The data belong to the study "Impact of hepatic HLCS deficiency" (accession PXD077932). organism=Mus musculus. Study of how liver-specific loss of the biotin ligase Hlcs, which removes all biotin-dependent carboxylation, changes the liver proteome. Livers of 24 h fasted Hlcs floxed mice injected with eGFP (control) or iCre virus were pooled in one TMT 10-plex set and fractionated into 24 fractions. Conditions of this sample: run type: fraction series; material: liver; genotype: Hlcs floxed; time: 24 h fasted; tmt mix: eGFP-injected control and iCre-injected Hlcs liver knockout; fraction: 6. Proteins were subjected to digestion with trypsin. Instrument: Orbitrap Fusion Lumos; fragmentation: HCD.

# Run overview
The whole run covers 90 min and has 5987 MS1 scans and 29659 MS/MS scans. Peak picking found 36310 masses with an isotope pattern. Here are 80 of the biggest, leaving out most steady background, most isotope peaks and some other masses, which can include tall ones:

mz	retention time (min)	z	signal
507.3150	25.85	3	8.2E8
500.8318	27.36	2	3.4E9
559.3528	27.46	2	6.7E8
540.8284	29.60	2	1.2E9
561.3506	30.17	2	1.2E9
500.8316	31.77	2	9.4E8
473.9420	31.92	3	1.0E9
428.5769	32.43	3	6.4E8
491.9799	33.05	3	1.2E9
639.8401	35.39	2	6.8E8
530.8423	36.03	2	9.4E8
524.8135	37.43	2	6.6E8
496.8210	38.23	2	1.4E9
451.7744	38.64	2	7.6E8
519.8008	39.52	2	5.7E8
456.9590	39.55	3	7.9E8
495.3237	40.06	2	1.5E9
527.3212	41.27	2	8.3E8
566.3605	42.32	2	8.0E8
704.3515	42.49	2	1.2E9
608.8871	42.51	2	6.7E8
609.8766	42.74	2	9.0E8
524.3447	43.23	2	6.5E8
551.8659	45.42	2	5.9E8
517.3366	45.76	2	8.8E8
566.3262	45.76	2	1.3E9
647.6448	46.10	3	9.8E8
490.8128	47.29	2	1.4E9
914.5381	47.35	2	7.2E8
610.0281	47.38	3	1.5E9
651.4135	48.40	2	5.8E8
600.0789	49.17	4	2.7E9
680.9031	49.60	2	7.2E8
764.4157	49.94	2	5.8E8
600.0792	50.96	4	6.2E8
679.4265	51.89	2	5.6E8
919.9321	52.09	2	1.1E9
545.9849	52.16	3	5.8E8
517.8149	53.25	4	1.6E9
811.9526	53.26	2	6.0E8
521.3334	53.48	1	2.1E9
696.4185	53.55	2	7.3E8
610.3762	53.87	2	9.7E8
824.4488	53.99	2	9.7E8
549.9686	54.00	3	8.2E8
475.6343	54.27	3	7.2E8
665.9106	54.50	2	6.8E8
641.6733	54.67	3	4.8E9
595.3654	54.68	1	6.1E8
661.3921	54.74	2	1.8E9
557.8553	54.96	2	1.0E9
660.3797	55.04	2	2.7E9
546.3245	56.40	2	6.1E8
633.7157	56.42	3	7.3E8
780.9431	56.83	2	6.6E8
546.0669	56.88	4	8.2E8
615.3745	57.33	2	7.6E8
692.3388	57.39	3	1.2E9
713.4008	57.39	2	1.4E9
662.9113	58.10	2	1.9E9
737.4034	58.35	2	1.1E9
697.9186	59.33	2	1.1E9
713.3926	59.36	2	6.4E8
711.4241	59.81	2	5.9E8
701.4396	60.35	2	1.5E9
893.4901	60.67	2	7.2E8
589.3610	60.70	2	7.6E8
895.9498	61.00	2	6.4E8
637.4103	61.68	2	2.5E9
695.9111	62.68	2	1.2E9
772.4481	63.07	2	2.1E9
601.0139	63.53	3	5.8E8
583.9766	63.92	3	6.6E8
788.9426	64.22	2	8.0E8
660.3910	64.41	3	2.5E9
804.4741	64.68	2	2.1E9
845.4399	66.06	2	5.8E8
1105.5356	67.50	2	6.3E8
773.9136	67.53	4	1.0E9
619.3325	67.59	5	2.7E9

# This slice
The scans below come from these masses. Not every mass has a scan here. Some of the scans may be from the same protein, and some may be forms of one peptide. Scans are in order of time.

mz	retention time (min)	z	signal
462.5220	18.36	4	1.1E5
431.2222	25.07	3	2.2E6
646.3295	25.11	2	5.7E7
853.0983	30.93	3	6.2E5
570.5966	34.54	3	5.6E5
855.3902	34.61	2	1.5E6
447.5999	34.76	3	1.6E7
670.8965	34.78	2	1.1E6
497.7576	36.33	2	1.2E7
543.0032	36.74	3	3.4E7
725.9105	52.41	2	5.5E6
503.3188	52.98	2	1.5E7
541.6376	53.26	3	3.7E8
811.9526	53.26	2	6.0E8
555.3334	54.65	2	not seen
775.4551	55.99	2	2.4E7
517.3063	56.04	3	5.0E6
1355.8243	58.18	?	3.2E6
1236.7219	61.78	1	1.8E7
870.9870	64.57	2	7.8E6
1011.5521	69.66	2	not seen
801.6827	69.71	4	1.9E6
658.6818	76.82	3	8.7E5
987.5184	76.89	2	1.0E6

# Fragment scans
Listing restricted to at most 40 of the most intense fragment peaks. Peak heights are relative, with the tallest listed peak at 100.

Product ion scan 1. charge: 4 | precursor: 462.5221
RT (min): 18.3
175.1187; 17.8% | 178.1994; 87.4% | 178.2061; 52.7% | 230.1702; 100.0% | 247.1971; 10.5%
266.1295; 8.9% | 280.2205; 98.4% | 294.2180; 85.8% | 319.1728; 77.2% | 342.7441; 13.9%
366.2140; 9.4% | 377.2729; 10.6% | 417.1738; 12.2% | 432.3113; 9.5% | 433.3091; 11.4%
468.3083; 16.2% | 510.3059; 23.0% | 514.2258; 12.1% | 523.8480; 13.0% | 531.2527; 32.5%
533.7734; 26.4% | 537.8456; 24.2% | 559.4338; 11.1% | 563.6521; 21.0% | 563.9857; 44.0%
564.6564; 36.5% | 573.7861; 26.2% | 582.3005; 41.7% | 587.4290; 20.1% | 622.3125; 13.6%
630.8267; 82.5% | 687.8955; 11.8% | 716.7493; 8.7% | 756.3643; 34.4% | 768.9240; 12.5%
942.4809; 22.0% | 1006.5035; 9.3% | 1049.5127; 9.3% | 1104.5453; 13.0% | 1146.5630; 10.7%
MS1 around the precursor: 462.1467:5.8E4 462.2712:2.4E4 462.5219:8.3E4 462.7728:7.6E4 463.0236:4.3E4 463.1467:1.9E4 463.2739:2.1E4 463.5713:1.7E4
Fragment annotation: y1 +R (175.1187), y3 +SG (319.1728), y5 +PD (531.2527), y5++ (266.1295), y7 +PQ (756.3643), y10++ +PGR (533.7734), y11++ +P (582.3005), y12++ +P (630.8267), b1 +[+229.1629]-K[+229.1629] (587.4290), b1++ (294.2180), b2++ +P (342.7441), b5++ +PPG (468.3083), b10+++ (510.3059), y4-NH3 (417.1738), y5-NH3 (514.2258), y10-NH3 (1049.5127), y11-NH3 (1146.5630), y11-NH3++ (573.7861), y12-NH3++ (622.3125), b6-NH3++ (537.8456), a1 (559.4338), whole tag (230.1702)
Proposed sequence: [+229.1629]-K[+229.1629]PPPGRPQPDSGR - very high
Protein: Heterogeneous nuclear ribonucleoprotein A3 (Hnrnpa3, Q8BG05)

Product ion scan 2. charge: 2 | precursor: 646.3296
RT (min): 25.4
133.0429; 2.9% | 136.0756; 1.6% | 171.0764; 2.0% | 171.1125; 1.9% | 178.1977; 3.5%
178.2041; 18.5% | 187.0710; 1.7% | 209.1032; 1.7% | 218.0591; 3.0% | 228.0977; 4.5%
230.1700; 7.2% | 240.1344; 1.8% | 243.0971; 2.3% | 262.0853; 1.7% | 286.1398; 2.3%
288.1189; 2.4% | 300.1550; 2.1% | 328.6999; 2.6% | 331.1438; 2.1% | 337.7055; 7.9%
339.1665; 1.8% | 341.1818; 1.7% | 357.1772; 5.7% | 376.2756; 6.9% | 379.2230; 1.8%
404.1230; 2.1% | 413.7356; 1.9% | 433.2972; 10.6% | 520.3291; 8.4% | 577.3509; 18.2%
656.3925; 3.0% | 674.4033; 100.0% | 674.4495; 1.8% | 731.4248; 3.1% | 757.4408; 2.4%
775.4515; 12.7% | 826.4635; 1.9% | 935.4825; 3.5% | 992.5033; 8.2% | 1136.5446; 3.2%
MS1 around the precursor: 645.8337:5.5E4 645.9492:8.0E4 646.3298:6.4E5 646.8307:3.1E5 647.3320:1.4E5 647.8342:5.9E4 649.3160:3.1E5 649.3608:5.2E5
Fragment annotation: y1 +K[+229.1629] (376.2756), y2 +G (433.2972), y3 +S (520.3291), y4 +G (577.3509), y5 +P (674.4033), y5++ (337.7055), y6 +T (775.4515), y7 +C[+57.0215] (935.4825), y8 +G (992.5033), b2 +AD (187.0710), b3 +I (300.1550), b4 +G (357.1772), y5-H2O (656.3925), y5-H2O++ (328.6999), y6-H2O (757.4408), y6-H2O++ (379.2230), b4-H2O (339.1665), IG internal (171.1125), GC[+57.0215] internal (218.0591), C[+57.0215]T internal (262.0853), DIG internal (286.1398), IGC[+57.0215] internal (331.1438), imm(C(cam)) (133.0429), whole tag (230.1700)
Proposed sequence: ADIGC[+57.0215]TPGSGK[+229.1629] - very high
Protein: Complement C3 (C3, P01027)

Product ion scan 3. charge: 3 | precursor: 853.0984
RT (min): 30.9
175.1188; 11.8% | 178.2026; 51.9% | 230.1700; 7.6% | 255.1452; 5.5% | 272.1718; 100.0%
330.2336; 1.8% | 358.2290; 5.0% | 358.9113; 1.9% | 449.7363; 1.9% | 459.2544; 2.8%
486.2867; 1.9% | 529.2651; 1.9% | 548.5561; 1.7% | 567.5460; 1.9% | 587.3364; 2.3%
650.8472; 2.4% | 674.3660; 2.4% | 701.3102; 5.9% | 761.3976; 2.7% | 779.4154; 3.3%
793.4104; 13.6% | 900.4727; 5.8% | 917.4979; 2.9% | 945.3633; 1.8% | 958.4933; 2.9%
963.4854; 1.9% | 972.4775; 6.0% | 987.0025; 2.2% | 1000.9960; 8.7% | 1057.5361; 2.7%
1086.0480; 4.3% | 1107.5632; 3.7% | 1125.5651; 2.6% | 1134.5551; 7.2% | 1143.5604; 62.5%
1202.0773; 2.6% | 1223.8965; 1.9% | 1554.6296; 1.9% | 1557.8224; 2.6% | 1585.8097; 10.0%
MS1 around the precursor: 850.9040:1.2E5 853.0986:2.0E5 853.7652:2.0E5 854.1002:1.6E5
Fragment annotation: y1 +R (175.1188), y2 +P (272.1718), y10 (972.4775), b1 +[+229.1629]-Q (358.2290), b2 +Q (486.2867), b3 +T (587.3364), b4 +S (674.3660), b5 +S (761.3976), b6 +R (917.4979), b6++ (459.2544), b10++ (650.8472), b13 +VGE (1585.8097), b13++ (793.4104), b18++ (1000.9960), b19++ +L (1057.5361), b20++ +G (1086.0480), b21++ +D (1143.5604), y2-NH3 (255.1452), b6-NH3 (900.4727), b17-H2O++ (963.4854), b21-H2O++ (1134.5551), a1 (330.2336), a13 (1557.8224), PSSSGL internal (529.2651), whole tag (230.1700)
Proposed sequence: [+229.1629]-QQTSSRPQASVGEPSSSGLGDPR - very high
Protein: Zinc finger CCCH domain-containing protein 4 (Zc3h4, Q6ZPZ3)

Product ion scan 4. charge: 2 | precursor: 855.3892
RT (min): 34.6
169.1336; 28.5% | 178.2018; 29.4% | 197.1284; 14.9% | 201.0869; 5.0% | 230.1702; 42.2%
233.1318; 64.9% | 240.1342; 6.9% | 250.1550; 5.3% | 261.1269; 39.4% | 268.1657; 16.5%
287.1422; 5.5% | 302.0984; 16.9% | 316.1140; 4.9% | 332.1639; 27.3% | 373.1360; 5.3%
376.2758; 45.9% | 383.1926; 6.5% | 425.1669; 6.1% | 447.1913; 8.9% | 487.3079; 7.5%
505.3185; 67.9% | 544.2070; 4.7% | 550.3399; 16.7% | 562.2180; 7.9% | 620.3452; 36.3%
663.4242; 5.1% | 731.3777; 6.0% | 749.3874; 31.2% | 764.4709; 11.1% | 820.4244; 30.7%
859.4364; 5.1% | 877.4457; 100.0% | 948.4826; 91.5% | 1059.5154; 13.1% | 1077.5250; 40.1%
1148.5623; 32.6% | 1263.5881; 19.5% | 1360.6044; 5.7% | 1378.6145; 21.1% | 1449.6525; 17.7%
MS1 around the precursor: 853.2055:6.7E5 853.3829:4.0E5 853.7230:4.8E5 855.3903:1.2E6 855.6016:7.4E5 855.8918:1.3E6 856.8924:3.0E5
Fragment annotation: y1 +K[+229.1629] (376.2758), y2 +E (505.3185), y3 +D (620.3452), y4 +E (749.3874), y5 +A (820.4244), y6 +G (877.4457), y7 +A (948.4826), y8 +E (1077.5250), y9 +A (1148.5623), y10 +D (1263.5881), y11 +D (1378.6145), y12 +A (1449.6525), b2 +M[+15.9949]L (261.1269), b3 +A (332.1639), b4 +D (447.1913), b5 +D (562.2180), y2-H2O (487.3079), y4-H2O (731.3777), y6-H2O (859.4364), y8-H2O (1059.5154), y11-H2O (1360.6044), b2-CH4SO (197.1284), b3-CH4SO (268.1657), b4-CH4SO (383.1926), b5-H2O (544.2070), a2 (233.1318), AE internal (201.0869), ADD internal (302.0984), DAE internal (316.1140), ADDA internal (373.1360), whole tag (230.1702)
Proposed sequence: M[+15.9949]LADDAEAGAEDEK[+229.1629] - very high
Protein: Zinc finger CCCH domain-containing protein 4 (Zc3h4, Q6ZPZ3)

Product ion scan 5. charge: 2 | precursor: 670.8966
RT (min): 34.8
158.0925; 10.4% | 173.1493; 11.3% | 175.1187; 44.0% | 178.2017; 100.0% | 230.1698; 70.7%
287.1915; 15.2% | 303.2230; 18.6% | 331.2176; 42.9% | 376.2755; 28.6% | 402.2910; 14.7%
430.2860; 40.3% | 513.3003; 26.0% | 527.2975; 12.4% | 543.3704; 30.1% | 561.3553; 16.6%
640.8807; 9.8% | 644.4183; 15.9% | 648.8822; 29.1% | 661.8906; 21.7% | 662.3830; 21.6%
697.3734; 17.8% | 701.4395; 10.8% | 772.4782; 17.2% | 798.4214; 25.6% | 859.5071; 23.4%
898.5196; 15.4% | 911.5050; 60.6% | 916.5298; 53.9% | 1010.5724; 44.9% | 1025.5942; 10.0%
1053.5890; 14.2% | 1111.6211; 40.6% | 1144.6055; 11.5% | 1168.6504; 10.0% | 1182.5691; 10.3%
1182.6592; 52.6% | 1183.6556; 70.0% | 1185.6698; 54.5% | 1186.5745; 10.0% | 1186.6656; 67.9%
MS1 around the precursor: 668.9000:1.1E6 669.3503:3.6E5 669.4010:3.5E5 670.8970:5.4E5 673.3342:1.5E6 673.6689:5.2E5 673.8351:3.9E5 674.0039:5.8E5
Fragment annotation: y1 +R (175.1187), y7 (697.3734), y8 +T (798.4214), y9 +L (911.5050), y10 +V (1010.5724), b1 +[+229.1629]-T (331.2176), b2 +V (430.2860), b3 +L (543.3704), b4 +T (644.4183), b5 +G (701.4395), b6 +A (772.4782), b7 +S (859.5071), b8 +G (916.5298), b9 +H (1053.5890), b9++ (527.2975), y1-NH3 (158.0925), b8-H2O (898.5196), a1 (303.2230), a2 (402.2910), a9 (1025.5942), p-H2O++ (661.8906), p-NH3++ (662.3830), whole tag (230.1698)
Proposed sequence: [+229.1629]-TVLTGASGHLR - very high
Protein: Complement C3 (C3, P01027)

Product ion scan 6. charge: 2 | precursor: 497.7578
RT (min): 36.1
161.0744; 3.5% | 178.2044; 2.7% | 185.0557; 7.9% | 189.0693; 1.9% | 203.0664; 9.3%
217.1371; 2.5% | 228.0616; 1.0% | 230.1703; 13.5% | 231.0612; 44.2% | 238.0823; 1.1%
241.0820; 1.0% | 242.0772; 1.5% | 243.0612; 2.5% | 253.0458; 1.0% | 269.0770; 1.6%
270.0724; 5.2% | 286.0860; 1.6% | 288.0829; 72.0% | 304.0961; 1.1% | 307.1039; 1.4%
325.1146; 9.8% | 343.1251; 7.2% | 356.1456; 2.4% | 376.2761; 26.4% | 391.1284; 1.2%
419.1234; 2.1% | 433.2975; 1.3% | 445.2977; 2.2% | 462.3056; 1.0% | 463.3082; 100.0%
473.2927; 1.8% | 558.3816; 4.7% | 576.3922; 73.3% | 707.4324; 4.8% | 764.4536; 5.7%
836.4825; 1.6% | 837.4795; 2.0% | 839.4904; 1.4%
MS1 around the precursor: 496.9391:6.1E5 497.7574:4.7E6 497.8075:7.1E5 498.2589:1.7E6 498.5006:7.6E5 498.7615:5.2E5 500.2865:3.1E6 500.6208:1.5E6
Fragment annotation: y1 +K[+229.1629] (376.2761), y2 +S (463.3082), y3 +L (576.3922), y4 +M (707.4324), y5 +G (764.4536), b2 +DD (231.0612), b3 +G (288.0829), b4 +M (419.1234), y2-H2O (445.2977), y3-H2O (558.3816), b3-H2O (270.0724), a2 (203.0664), a4 (391.1284), GM-CO internal (161.0744), GM internal (189.0693), DGM internal (304.0961), whole tag (230.1703)
Proposed sequence: DDGMLSK[+229.1629] - very high
Protein: Complement C3 (C3, P01027)

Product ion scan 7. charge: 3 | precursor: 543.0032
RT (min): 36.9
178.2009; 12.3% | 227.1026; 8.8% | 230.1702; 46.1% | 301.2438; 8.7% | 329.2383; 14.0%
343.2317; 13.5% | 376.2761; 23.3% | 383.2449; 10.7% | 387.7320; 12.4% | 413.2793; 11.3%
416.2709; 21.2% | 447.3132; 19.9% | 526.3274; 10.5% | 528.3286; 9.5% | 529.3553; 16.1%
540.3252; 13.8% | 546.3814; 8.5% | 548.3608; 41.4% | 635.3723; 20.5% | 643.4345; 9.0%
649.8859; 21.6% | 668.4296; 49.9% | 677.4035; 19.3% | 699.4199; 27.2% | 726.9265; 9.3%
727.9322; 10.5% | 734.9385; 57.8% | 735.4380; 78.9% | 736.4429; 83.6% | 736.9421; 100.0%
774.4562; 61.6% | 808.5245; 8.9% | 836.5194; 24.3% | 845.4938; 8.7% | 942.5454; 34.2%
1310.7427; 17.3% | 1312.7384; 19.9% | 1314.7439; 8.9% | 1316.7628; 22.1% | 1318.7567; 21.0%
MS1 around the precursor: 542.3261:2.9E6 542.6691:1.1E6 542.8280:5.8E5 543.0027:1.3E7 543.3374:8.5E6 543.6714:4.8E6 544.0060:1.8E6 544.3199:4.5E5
Fragment annotation: y1 +K[+229.1629] (376.2761), y2 +A (447.3132), y3 +T (548.3608), y4 +E (677.4035), y5 +P (774.4562), y5++ (387.7320), y6 +A (845.4938), y7 +P (942.5454), y10++ +SIR (649.8859), b1 +[+229.1629]-V (329.2383), b2 +S (416.2709), b3 +I (529.3553), b4++ +R (343.2317), b8++ (540.3252), b4-NH3 (668.4296), b5-NH3++ (383.2449), b6-NH3 (836.5194), a1 (301.2438), PE internal (227.1026), whole tag (230.1702)
Proposed sequence: [+229.1629]-VSIRPAPETAK[+229.1629] - very high
Protein: Complement C3 (C3, P01027)

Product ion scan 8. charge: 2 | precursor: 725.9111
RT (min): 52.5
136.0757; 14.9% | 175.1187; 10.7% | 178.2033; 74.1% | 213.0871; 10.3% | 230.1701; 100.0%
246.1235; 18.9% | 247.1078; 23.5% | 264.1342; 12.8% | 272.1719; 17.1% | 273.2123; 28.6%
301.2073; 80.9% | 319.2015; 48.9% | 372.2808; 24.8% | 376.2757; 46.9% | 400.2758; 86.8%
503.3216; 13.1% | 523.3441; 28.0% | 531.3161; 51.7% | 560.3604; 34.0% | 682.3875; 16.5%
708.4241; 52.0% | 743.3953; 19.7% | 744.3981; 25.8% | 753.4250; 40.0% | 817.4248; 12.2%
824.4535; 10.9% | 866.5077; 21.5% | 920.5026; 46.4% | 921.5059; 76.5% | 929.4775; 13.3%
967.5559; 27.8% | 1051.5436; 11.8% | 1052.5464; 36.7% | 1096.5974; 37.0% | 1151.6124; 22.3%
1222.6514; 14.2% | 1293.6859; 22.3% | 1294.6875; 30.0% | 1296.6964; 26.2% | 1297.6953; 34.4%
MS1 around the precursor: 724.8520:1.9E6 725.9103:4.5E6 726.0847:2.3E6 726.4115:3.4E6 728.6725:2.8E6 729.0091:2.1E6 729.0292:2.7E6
Fragment annotation: y1 +K[+229.1629] (376.2757), y2 +F (523.3441), y4 +GQ (708.4241), y6 +PD (920.5026), y7 +M (1051.5436), b1 +[+229.1629]-A (301.2073), b2 +V (400.2758), b3 +M (531.3161), b5 +PD (743.3953), a1 (273.2123), a2 (372.2808), a3 (503.3216), whole tag (230.1701)
Proposed sequence: [+229.1629]-AVMPDGQFK[+229.1629] - very high
Protein: Peroxiredoxin-1 (Prdx1, P35700)

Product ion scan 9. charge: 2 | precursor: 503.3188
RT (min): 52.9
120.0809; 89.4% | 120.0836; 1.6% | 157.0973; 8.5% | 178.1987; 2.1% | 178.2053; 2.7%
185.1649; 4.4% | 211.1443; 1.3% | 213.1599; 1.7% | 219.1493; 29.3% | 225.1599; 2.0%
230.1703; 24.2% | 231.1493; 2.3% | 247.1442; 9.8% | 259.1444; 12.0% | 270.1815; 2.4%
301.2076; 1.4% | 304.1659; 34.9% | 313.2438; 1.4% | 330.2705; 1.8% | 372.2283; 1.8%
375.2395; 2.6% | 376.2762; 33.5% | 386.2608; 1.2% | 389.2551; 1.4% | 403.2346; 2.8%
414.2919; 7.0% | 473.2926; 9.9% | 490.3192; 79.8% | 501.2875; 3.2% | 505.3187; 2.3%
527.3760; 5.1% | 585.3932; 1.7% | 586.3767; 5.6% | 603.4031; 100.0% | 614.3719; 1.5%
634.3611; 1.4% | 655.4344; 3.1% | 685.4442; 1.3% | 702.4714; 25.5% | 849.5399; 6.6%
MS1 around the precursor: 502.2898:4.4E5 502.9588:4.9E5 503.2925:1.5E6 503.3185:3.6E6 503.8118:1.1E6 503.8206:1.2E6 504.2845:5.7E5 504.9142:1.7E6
Fragment annotation: y1 +K[+229.1629] (376.2762), y2 +N (490.3192), y3 +L (603.4031), y4 +V (702.4714), y5 +F (849.5399), b2 +GV (157.0973), b3 +F (304.1659), b4 +V (403.2346), y2-NH3 (473.2926), y3-H2O (585.3932), y3-NH3 (586.3767), y4-NH3 (685.4442), a4 (375.2395), VL-CO internal (185.1649), VL internal (213.1599), VF-CO internal (219.1493), VF internal (247.1442), imm(F) (120.0809), whole tag (230.1703)
Proposed sequence: GVFVLNK[+229.1629] - very high
Protein: Complement C3 (C3, P01027)

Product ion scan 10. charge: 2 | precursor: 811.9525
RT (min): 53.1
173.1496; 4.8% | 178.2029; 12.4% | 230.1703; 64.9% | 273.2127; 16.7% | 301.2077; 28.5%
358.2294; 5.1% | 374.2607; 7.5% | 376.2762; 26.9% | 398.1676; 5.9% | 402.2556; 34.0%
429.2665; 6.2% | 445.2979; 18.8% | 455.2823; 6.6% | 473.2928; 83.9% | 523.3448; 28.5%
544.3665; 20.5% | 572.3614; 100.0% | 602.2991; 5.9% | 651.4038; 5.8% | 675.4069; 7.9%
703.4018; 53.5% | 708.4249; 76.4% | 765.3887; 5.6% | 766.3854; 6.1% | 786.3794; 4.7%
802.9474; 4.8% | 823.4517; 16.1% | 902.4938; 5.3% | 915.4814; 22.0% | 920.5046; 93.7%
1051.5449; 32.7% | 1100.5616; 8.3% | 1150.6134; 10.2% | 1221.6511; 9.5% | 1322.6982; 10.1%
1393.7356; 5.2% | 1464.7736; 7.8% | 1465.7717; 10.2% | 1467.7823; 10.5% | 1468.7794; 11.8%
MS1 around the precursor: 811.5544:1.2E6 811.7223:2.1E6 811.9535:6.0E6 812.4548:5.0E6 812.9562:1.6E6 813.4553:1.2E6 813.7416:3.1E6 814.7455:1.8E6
Against scan 8, the neutral mass is about 172.08 Da heavier. Shared peaks include that scan's b1, y1, y2, y4, y6 and y7. Shifted by that mass: scan 8's b2 to 572.3614 (b4 here), b3 to 703.4018 (b5 here), b5 to 915.4814 (b7 here).
Fragment annotation: y1 +K[+229.1629] (376.2762), y2 +F (523.3448), y3 +Q (651.4038), y4 +G (708.4249), y5 +D (823.4517), y6 +P (920.5046), y7 +M (1051.5449), y8 +V (1150.6134), y9 +A (1221.6511), y10 +T (1322.6982), b1 +[+229.1629]-A (301.2077), b2 +T (402.2556), b3 +A (473.2928), b4 +V (572.3614), b5 +M (703.4018), b7 +PD (915.4814), b9 +GQ (1100.5616), y6-H2O (902.4938), b3-H2O (455.2823), a1 (273.2127), a2 (374.2607), a3 (445.2979), a4 (544.3665), a5 (675.4069), p-H2O++ (802.9474), PDGQ internal (398.1676), whole tag (230.1703)
Proposed sequence: [+229.1629]-ATAVMPDGQFK[+229.1629] - very high
Protein: Peroxiredoxin-1 (Prdx1, P35700)

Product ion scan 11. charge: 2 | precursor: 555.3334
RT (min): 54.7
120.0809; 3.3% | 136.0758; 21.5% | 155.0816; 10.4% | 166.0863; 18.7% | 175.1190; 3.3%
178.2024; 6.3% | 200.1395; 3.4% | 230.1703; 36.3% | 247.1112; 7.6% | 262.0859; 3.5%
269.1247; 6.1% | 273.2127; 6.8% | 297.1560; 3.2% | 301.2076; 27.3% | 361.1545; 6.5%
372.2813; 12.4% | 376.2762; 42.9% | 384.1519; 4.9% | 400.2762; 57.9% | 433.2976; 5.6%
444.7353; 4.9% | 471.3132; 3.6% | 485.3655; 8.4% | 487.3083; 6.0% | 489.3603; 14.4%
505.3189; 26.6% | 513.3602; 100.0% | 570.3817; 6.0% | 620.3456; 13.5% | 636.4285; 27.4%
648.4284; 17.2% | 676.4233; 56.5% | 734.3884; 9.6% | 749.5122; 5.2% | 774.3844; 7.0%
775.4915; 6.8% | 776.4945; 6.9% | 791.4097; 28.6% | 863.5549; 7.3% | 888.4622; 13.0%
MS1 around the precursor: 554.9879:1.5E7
Fragment annotation: y1 +K[+229.1629] (376.2762), y2 +L (489.3603), y3 +F (636.4285), y4 +I (749.5122), y5 +N (863.5549), b2 +VM[+15.9949] (247.1112), b3 +N (361.1545), b6 +IFL (734.3884), b3-CH4SO (297.1560), imm(F) (120.0809), whole tag (230.1703)
Proposed sequence: VM[+15.9949]NIFLK[+229.1629] - very high
Protein: Complement C3 (C3, P01027)

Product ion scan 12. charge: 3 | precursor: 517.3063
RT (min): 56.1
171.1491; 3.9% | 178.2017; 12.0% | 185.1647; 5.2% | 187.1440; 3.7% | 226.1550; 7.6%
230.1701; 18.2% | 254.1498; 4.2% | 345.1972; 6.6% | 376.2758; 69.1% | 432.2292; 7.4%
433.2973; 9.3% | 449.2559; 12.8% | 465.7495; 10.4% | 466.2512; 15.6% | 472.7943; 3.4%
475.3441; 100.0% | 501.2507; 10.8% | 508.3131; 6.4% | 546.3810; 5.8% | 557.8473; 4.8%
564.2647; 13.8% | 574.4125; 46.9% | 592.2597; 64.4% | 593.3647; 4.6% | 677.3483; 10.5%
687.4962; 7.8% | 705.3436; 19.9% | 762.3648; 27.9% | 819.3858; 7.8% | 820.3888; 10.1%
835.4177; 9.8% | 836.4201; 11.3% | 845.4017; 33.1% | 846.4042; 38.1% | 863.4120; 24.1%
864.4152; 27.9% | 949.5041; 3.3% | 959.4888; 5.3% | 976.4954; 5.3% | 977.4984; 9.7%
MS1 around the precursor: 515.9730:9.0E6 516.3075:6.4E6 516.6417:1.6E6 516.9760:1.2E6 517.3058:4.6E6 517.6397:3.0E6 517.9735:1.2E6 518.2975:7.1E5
Fragment annotation: y1 +K[+229.1629] (376.2758), y2 +V (475.3441), y3 +V (574.4125), y4 +L (687.4962), b1 +[+229.1629]-D (345.1972), b2 +S (432.2292), b3 +C[+57.0215] (592.2597), b4 +I (705.3436), b5 +G (762.3648), b6 +T (863.4120), b7 +L (976.4954), b6-H2O (845.4017), a3 (564.2647), a4 (677.3483), a6 (835.4177), whole tag (230.1701)
Proposed sequence: [+229.1629]-DSC[+57.0215]IGTLVVK[+229.1629] - very high
Protein: Complement C3 (C3, P01027)

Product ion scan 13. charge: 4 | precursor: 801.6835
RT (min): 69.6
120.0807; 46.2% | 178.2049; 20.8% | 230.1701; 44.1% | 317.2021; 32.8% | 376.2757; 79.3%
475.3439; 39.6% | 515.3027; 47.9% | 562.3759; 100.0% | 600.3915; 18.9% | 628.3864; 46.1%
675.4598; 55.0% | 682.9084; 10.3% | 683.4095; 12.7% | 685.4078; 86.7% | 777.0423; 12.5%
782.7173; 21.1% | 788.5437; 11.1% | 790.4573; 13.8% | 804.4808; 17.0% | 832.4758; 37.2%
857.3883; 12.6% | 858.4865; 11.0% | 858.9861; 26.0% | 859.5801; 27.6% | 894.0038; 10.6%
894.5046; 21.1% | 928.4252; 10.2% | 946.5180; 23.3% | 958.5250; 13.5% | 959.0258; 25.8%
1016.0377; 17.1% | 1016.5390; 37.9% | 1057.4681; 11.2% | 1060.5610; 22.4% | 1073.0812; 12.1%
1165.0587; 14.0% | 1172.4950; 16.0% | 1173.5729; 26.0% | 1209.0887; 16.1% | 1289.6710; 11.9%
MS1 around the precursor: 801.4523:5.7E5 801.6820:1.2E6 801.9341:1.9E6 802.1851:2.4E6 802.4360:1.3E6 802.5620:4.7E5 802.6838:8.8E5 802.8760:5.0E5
Fragment annotation: y1 +K[+229.1629] (376.2757), y2 +V (475.3439), y3 +S (562.3759), y4 +L (675.4598), y5 +L (788.5437), y6 +A (859.5801), y10++ (682.9084), y13++ +HVD (858.4865), y14++ +A (894.0038), y15++ +E (958.5250), y16++ +D (1016.0377), b1 +[+229.1629]-S (317.2021), b3 +PT (515.3027), b4 +I (628.3864), b5 +G (685.4078), b6 +F (832.4758), b7 +N (946.5180), b8 +N (1060.5610), a4 (600.3915), a6 (804.4808), imm(F) (120.0807), whole tag (230.1701), y10++ M+1 (683.4095), y14++ M+1 (894.5046), y15++ M+1 (959.0258), y16++ M+1 (1016.5390)
Proposed sequence: [+229.1629]-SPTIGFNNLDEAHVDRYADALLSVK[+229.1629] - very high
Protein: Ras GTPase-activating-like protein IQGAP2 (Iqgap2, Q3UQ44)

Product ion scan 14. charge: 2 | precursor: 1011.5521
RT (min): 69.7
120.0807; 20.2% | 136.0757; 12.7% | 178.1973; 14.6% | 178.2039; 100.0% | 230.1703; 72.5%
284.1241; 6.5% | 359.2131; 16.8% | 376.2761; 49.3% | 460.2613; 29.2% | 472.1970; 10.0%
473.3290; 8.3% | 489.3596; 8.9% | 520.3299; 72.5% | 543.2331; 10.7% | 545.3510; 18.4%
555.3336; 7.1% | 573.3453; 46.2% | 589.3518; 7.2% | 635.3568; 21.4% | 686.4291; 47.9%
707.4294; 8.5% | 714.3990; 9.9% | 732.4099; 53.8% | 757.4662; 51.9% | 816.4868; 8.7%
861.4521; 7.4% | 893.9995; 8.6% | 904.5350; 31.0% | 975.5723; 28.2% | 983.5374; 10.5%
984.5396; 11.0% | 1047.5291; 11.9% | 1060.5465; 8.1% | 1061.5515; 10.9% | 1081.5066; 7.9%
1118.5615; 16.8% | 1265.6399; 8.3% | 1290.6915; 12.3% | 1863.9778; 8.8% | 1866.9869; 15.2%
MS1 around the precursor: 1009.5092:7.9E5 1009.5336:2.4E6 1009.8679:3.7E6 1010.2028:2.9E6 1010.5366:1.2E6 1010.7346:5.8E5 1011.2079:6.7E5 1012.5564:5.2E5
Fragment annotation: y1 +K[+229.1629] (376.2761), y3 +GS (520.3299), y4 +N[+0.9840] (635.3568), y5 +P (732.4099), y6 +E (861.4521), y7 +W (1047.5291), y8 +A (1118.5615), y9 +F (1265.6399), b1 +[+229.1629]-E (359.2131), b2 +T (460.2613), b3 +I (573.3453), b4 +I (686.4291), b5 +A (757.4662), b6 +F (904.5350), b7 +A (975.5723), b9 +WE (1290.6915), y5-H2O (714.3990), b3-H2O (555.3336), a3 (545.3510), imm(F) (120.0807), whole tag (230.1703)
Proposed sequence: [+229.1629]-ETIIAFAWEPN[+0.9840]GSK[+229.1629] - very high
Protein: Eukaryotic translation initiation factor 3 subunit B (Eif3b, Q8JZQ9)

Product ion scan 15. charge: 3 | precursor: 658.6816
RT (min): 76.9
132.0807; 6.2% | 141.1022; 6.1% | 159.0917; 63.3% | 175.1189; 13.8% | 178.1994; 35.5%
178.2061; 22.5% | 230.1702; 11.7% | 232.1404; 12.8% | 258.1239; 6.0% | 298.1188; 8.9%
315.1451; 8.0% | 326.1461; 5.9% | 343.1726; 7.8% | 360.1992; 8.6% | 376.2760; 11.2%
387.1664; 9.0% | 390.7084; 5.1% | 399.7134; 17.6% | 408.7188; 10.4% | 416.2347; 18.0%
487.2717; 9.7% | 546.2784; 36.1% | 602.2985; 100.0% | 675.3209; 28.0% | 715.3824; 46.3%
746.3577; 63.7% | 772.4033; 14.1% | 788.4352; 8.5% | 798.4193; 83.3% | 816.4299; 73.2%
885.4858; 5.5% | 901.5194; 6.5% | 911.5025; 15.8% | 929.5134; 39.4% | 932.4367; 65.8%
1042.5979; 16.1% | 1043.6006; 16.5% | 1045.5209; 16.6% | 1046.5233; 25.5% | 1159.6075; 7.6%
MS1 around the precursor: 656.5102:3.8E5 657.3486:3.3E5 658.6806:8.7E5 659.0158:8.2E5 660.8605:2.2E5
Fragment annotation: y1 +R (175.1189), y2 +G (232.1404), y3 +Q (360.1992), y4 +W (546.2784), y5 +E (675.3209), y6 +A (746.3577), y7 +W (932.4367), y8 +L (1045.5209), b2 +[+229.1629]-AD (416.2347), b3 +A (487.2717), b4 +D (602.2985), b5 +L (715.3824), b6 +T (816.4299), b7 +L (929.5134), b8 +L (1042.5979), y3-NH3 (343.1726), b6-H2O (798.4193), b7-H2O (911.5025), a6 (788.4352), a7 (901.5194), WA internal (258.1239), WQ internal (315.1451), WAE internal (387.1664), imm(W) (159.0917), whole tag (230.1702), b8 M+1 (1043.6006)
Proposed sequence: [+229.1629]-ADADLTLLWAEWQGR - very high
Protein: Dehydrogenase/reductase SDR family member 7 (Dhrs7, Q9CXR1)

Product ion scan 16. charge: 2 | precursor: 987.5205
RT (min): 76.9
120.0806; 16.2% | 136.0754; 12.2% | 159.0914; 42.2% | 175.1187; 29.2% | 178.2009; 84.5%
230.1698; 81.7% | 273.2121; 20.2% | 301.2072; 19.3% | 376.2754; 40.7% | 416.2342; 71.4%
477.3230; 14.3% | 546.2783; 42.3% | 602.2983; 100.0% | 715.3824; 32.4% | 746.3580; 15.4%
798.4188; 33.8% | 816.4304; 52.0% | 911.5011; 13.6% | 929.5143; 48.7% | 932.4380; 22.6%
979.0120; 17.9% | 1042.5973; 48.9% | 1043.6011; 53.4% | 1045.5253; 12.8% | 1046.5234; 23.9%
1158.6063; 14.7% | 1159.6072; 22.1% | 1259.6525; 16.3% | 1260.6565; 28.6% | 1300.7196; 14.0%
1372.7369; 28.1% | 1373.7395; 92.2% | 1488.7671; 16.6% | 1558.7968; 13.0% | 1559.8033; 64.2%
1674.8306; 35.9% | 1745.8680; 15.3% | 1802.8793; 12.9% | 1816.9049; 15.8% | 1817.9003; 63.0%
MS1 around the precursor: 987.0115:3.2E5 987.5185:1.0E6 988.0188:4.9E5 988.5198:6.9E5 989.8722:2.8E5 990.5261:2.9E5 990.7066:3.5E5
The same neutral mass as scan 15, in a different charge state and at about the same time. Recurring here: that scan's b6, b7, b8, y1, y4, y6, y7 and y8.
Fragment annotation: y1 +R (175.1187), y4 +WQG (546.2783), y6 +AE (746.3580), y7 +W (932.4380), y8 +L (1045.5253), y9 +L (1158.6063), y10 +T (1259.6525), y11 +L (1372.7369), y13 +AD (1558.7968), b1 +[+229.1629]-A (301.2072), b2 +D (416.2342), b4 +AD (602.2983), b5 +L (715.3824), b6 +T (816.4304), b7 +L (929.5143), b8 +L (1042.5973), b6-H2O (798.4188), b7-H2O (911.5011), a1 (273.2121), p-NH3++ (979.0120), imm(W) (159.0914), whole tag (230.1698), b8 M+1 (1043.6011)
Proposed sequence: [+229.1629]-ADADLTLLWAEWQGR - very high
Protein: Dehydrogenase/reductase SDR family member 7 (Dhrs7, Q9CXR1)

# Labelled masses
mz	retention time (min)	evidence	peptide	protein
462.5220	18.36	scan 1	[+229.1629]-K[+229.1629]PPPGRPQPDSGR	Hnrnpa3
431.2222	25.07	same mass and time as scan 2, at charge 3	ADIGC[+57.0215]TPGSGK[+229.1629]	C3
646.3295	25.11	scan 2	ADIGC[+57.0215]TPGSGK[+229.1629]	C3
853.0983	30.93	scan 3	[+229.1629]-QQTSSRPQASVGEPSSSGLGDPR	Zc3h4
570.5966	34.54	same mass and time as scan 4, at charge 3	M[+15.9949]LADDAEAGAEDEK[+229.1629]	Zc3h4
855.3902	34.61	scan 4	M[+15.9949]LADDAEAGAEDEK[+229.1629]	Zc3h4
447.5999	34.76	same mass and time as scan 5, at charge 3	[+229.1629]-TVLTGASGHLR	C3
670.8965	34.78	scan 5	[+229.1629]-TVLTGASGHLR	C3
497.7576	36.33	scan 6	DDGMLSK[+229.1629]	C3
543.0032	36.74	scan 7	[+229.1629]-VSIRPAPETAK[+229.1629]	C3
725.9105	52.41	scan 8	[+229.1629]-AVMPDGQFK[+229.1629]	Prdx1
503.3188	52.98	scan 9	GVFVLNK[+229.1629]	C3
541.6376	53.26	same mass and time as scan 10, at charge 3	[+229.1629]-ATAVMPDGQFK[+229.1629]	Prdx1
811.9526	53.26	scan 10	[+229.1629]-ATAVMPDGQFK[+229.1629]	Prdx1
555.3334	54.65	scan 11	VM[+15.9949]NIFLK[+229.1629]	C3
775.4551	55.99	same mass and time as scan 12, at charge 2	[+229.1629]-DSC[+57.0215]IGTLVVK[+229.1629]	C3
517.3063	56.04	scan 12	[+229.1629]-DSC[+57.0215]IGTLVVK[+229.1629]	C3
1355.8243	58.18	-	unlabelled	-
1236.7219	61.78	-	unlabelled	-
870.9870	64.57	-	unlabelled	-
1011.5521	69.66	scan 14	[+229.1629]-ETIIAFAWEPN[+0.9840]GSK[+229.1629]	Eif3b
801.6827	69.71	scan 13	[+229.1629]-SPTIGFNNLDEAHVDRYADALLSVK[+229.1629]	Iqgap2
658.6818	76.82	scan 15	[+229.1629]-ADADLTLLWAEWQGR	Dhrs7
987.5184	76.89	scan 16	[+229.1629]-ADADLTLLWAEWQGR	Dhrs7

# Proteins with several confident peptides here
- Scans 2, 5, 6, 7, 9, 11 and 12: 7 peptides of Complement C3 (C3, P01027). These scans cover residues 75-85, 557-566, 600-606, 622-632, 790-796, 1365-1375 and 1498-1504 of its 1663 residues.
- Scans 3 and 4: 2 peptides of Zinc finger CCCH domain-containing protein 4 (Zc3h4, Q6ZPZ3). These scans cover residues 480-493 and 835-857 of its 1304 residues.
- Scans 8 and 10: 2 peptides of Peroxiredoxin-1 (Prdx1, P35700). These scans cover residues 17-27 of its 199 residues.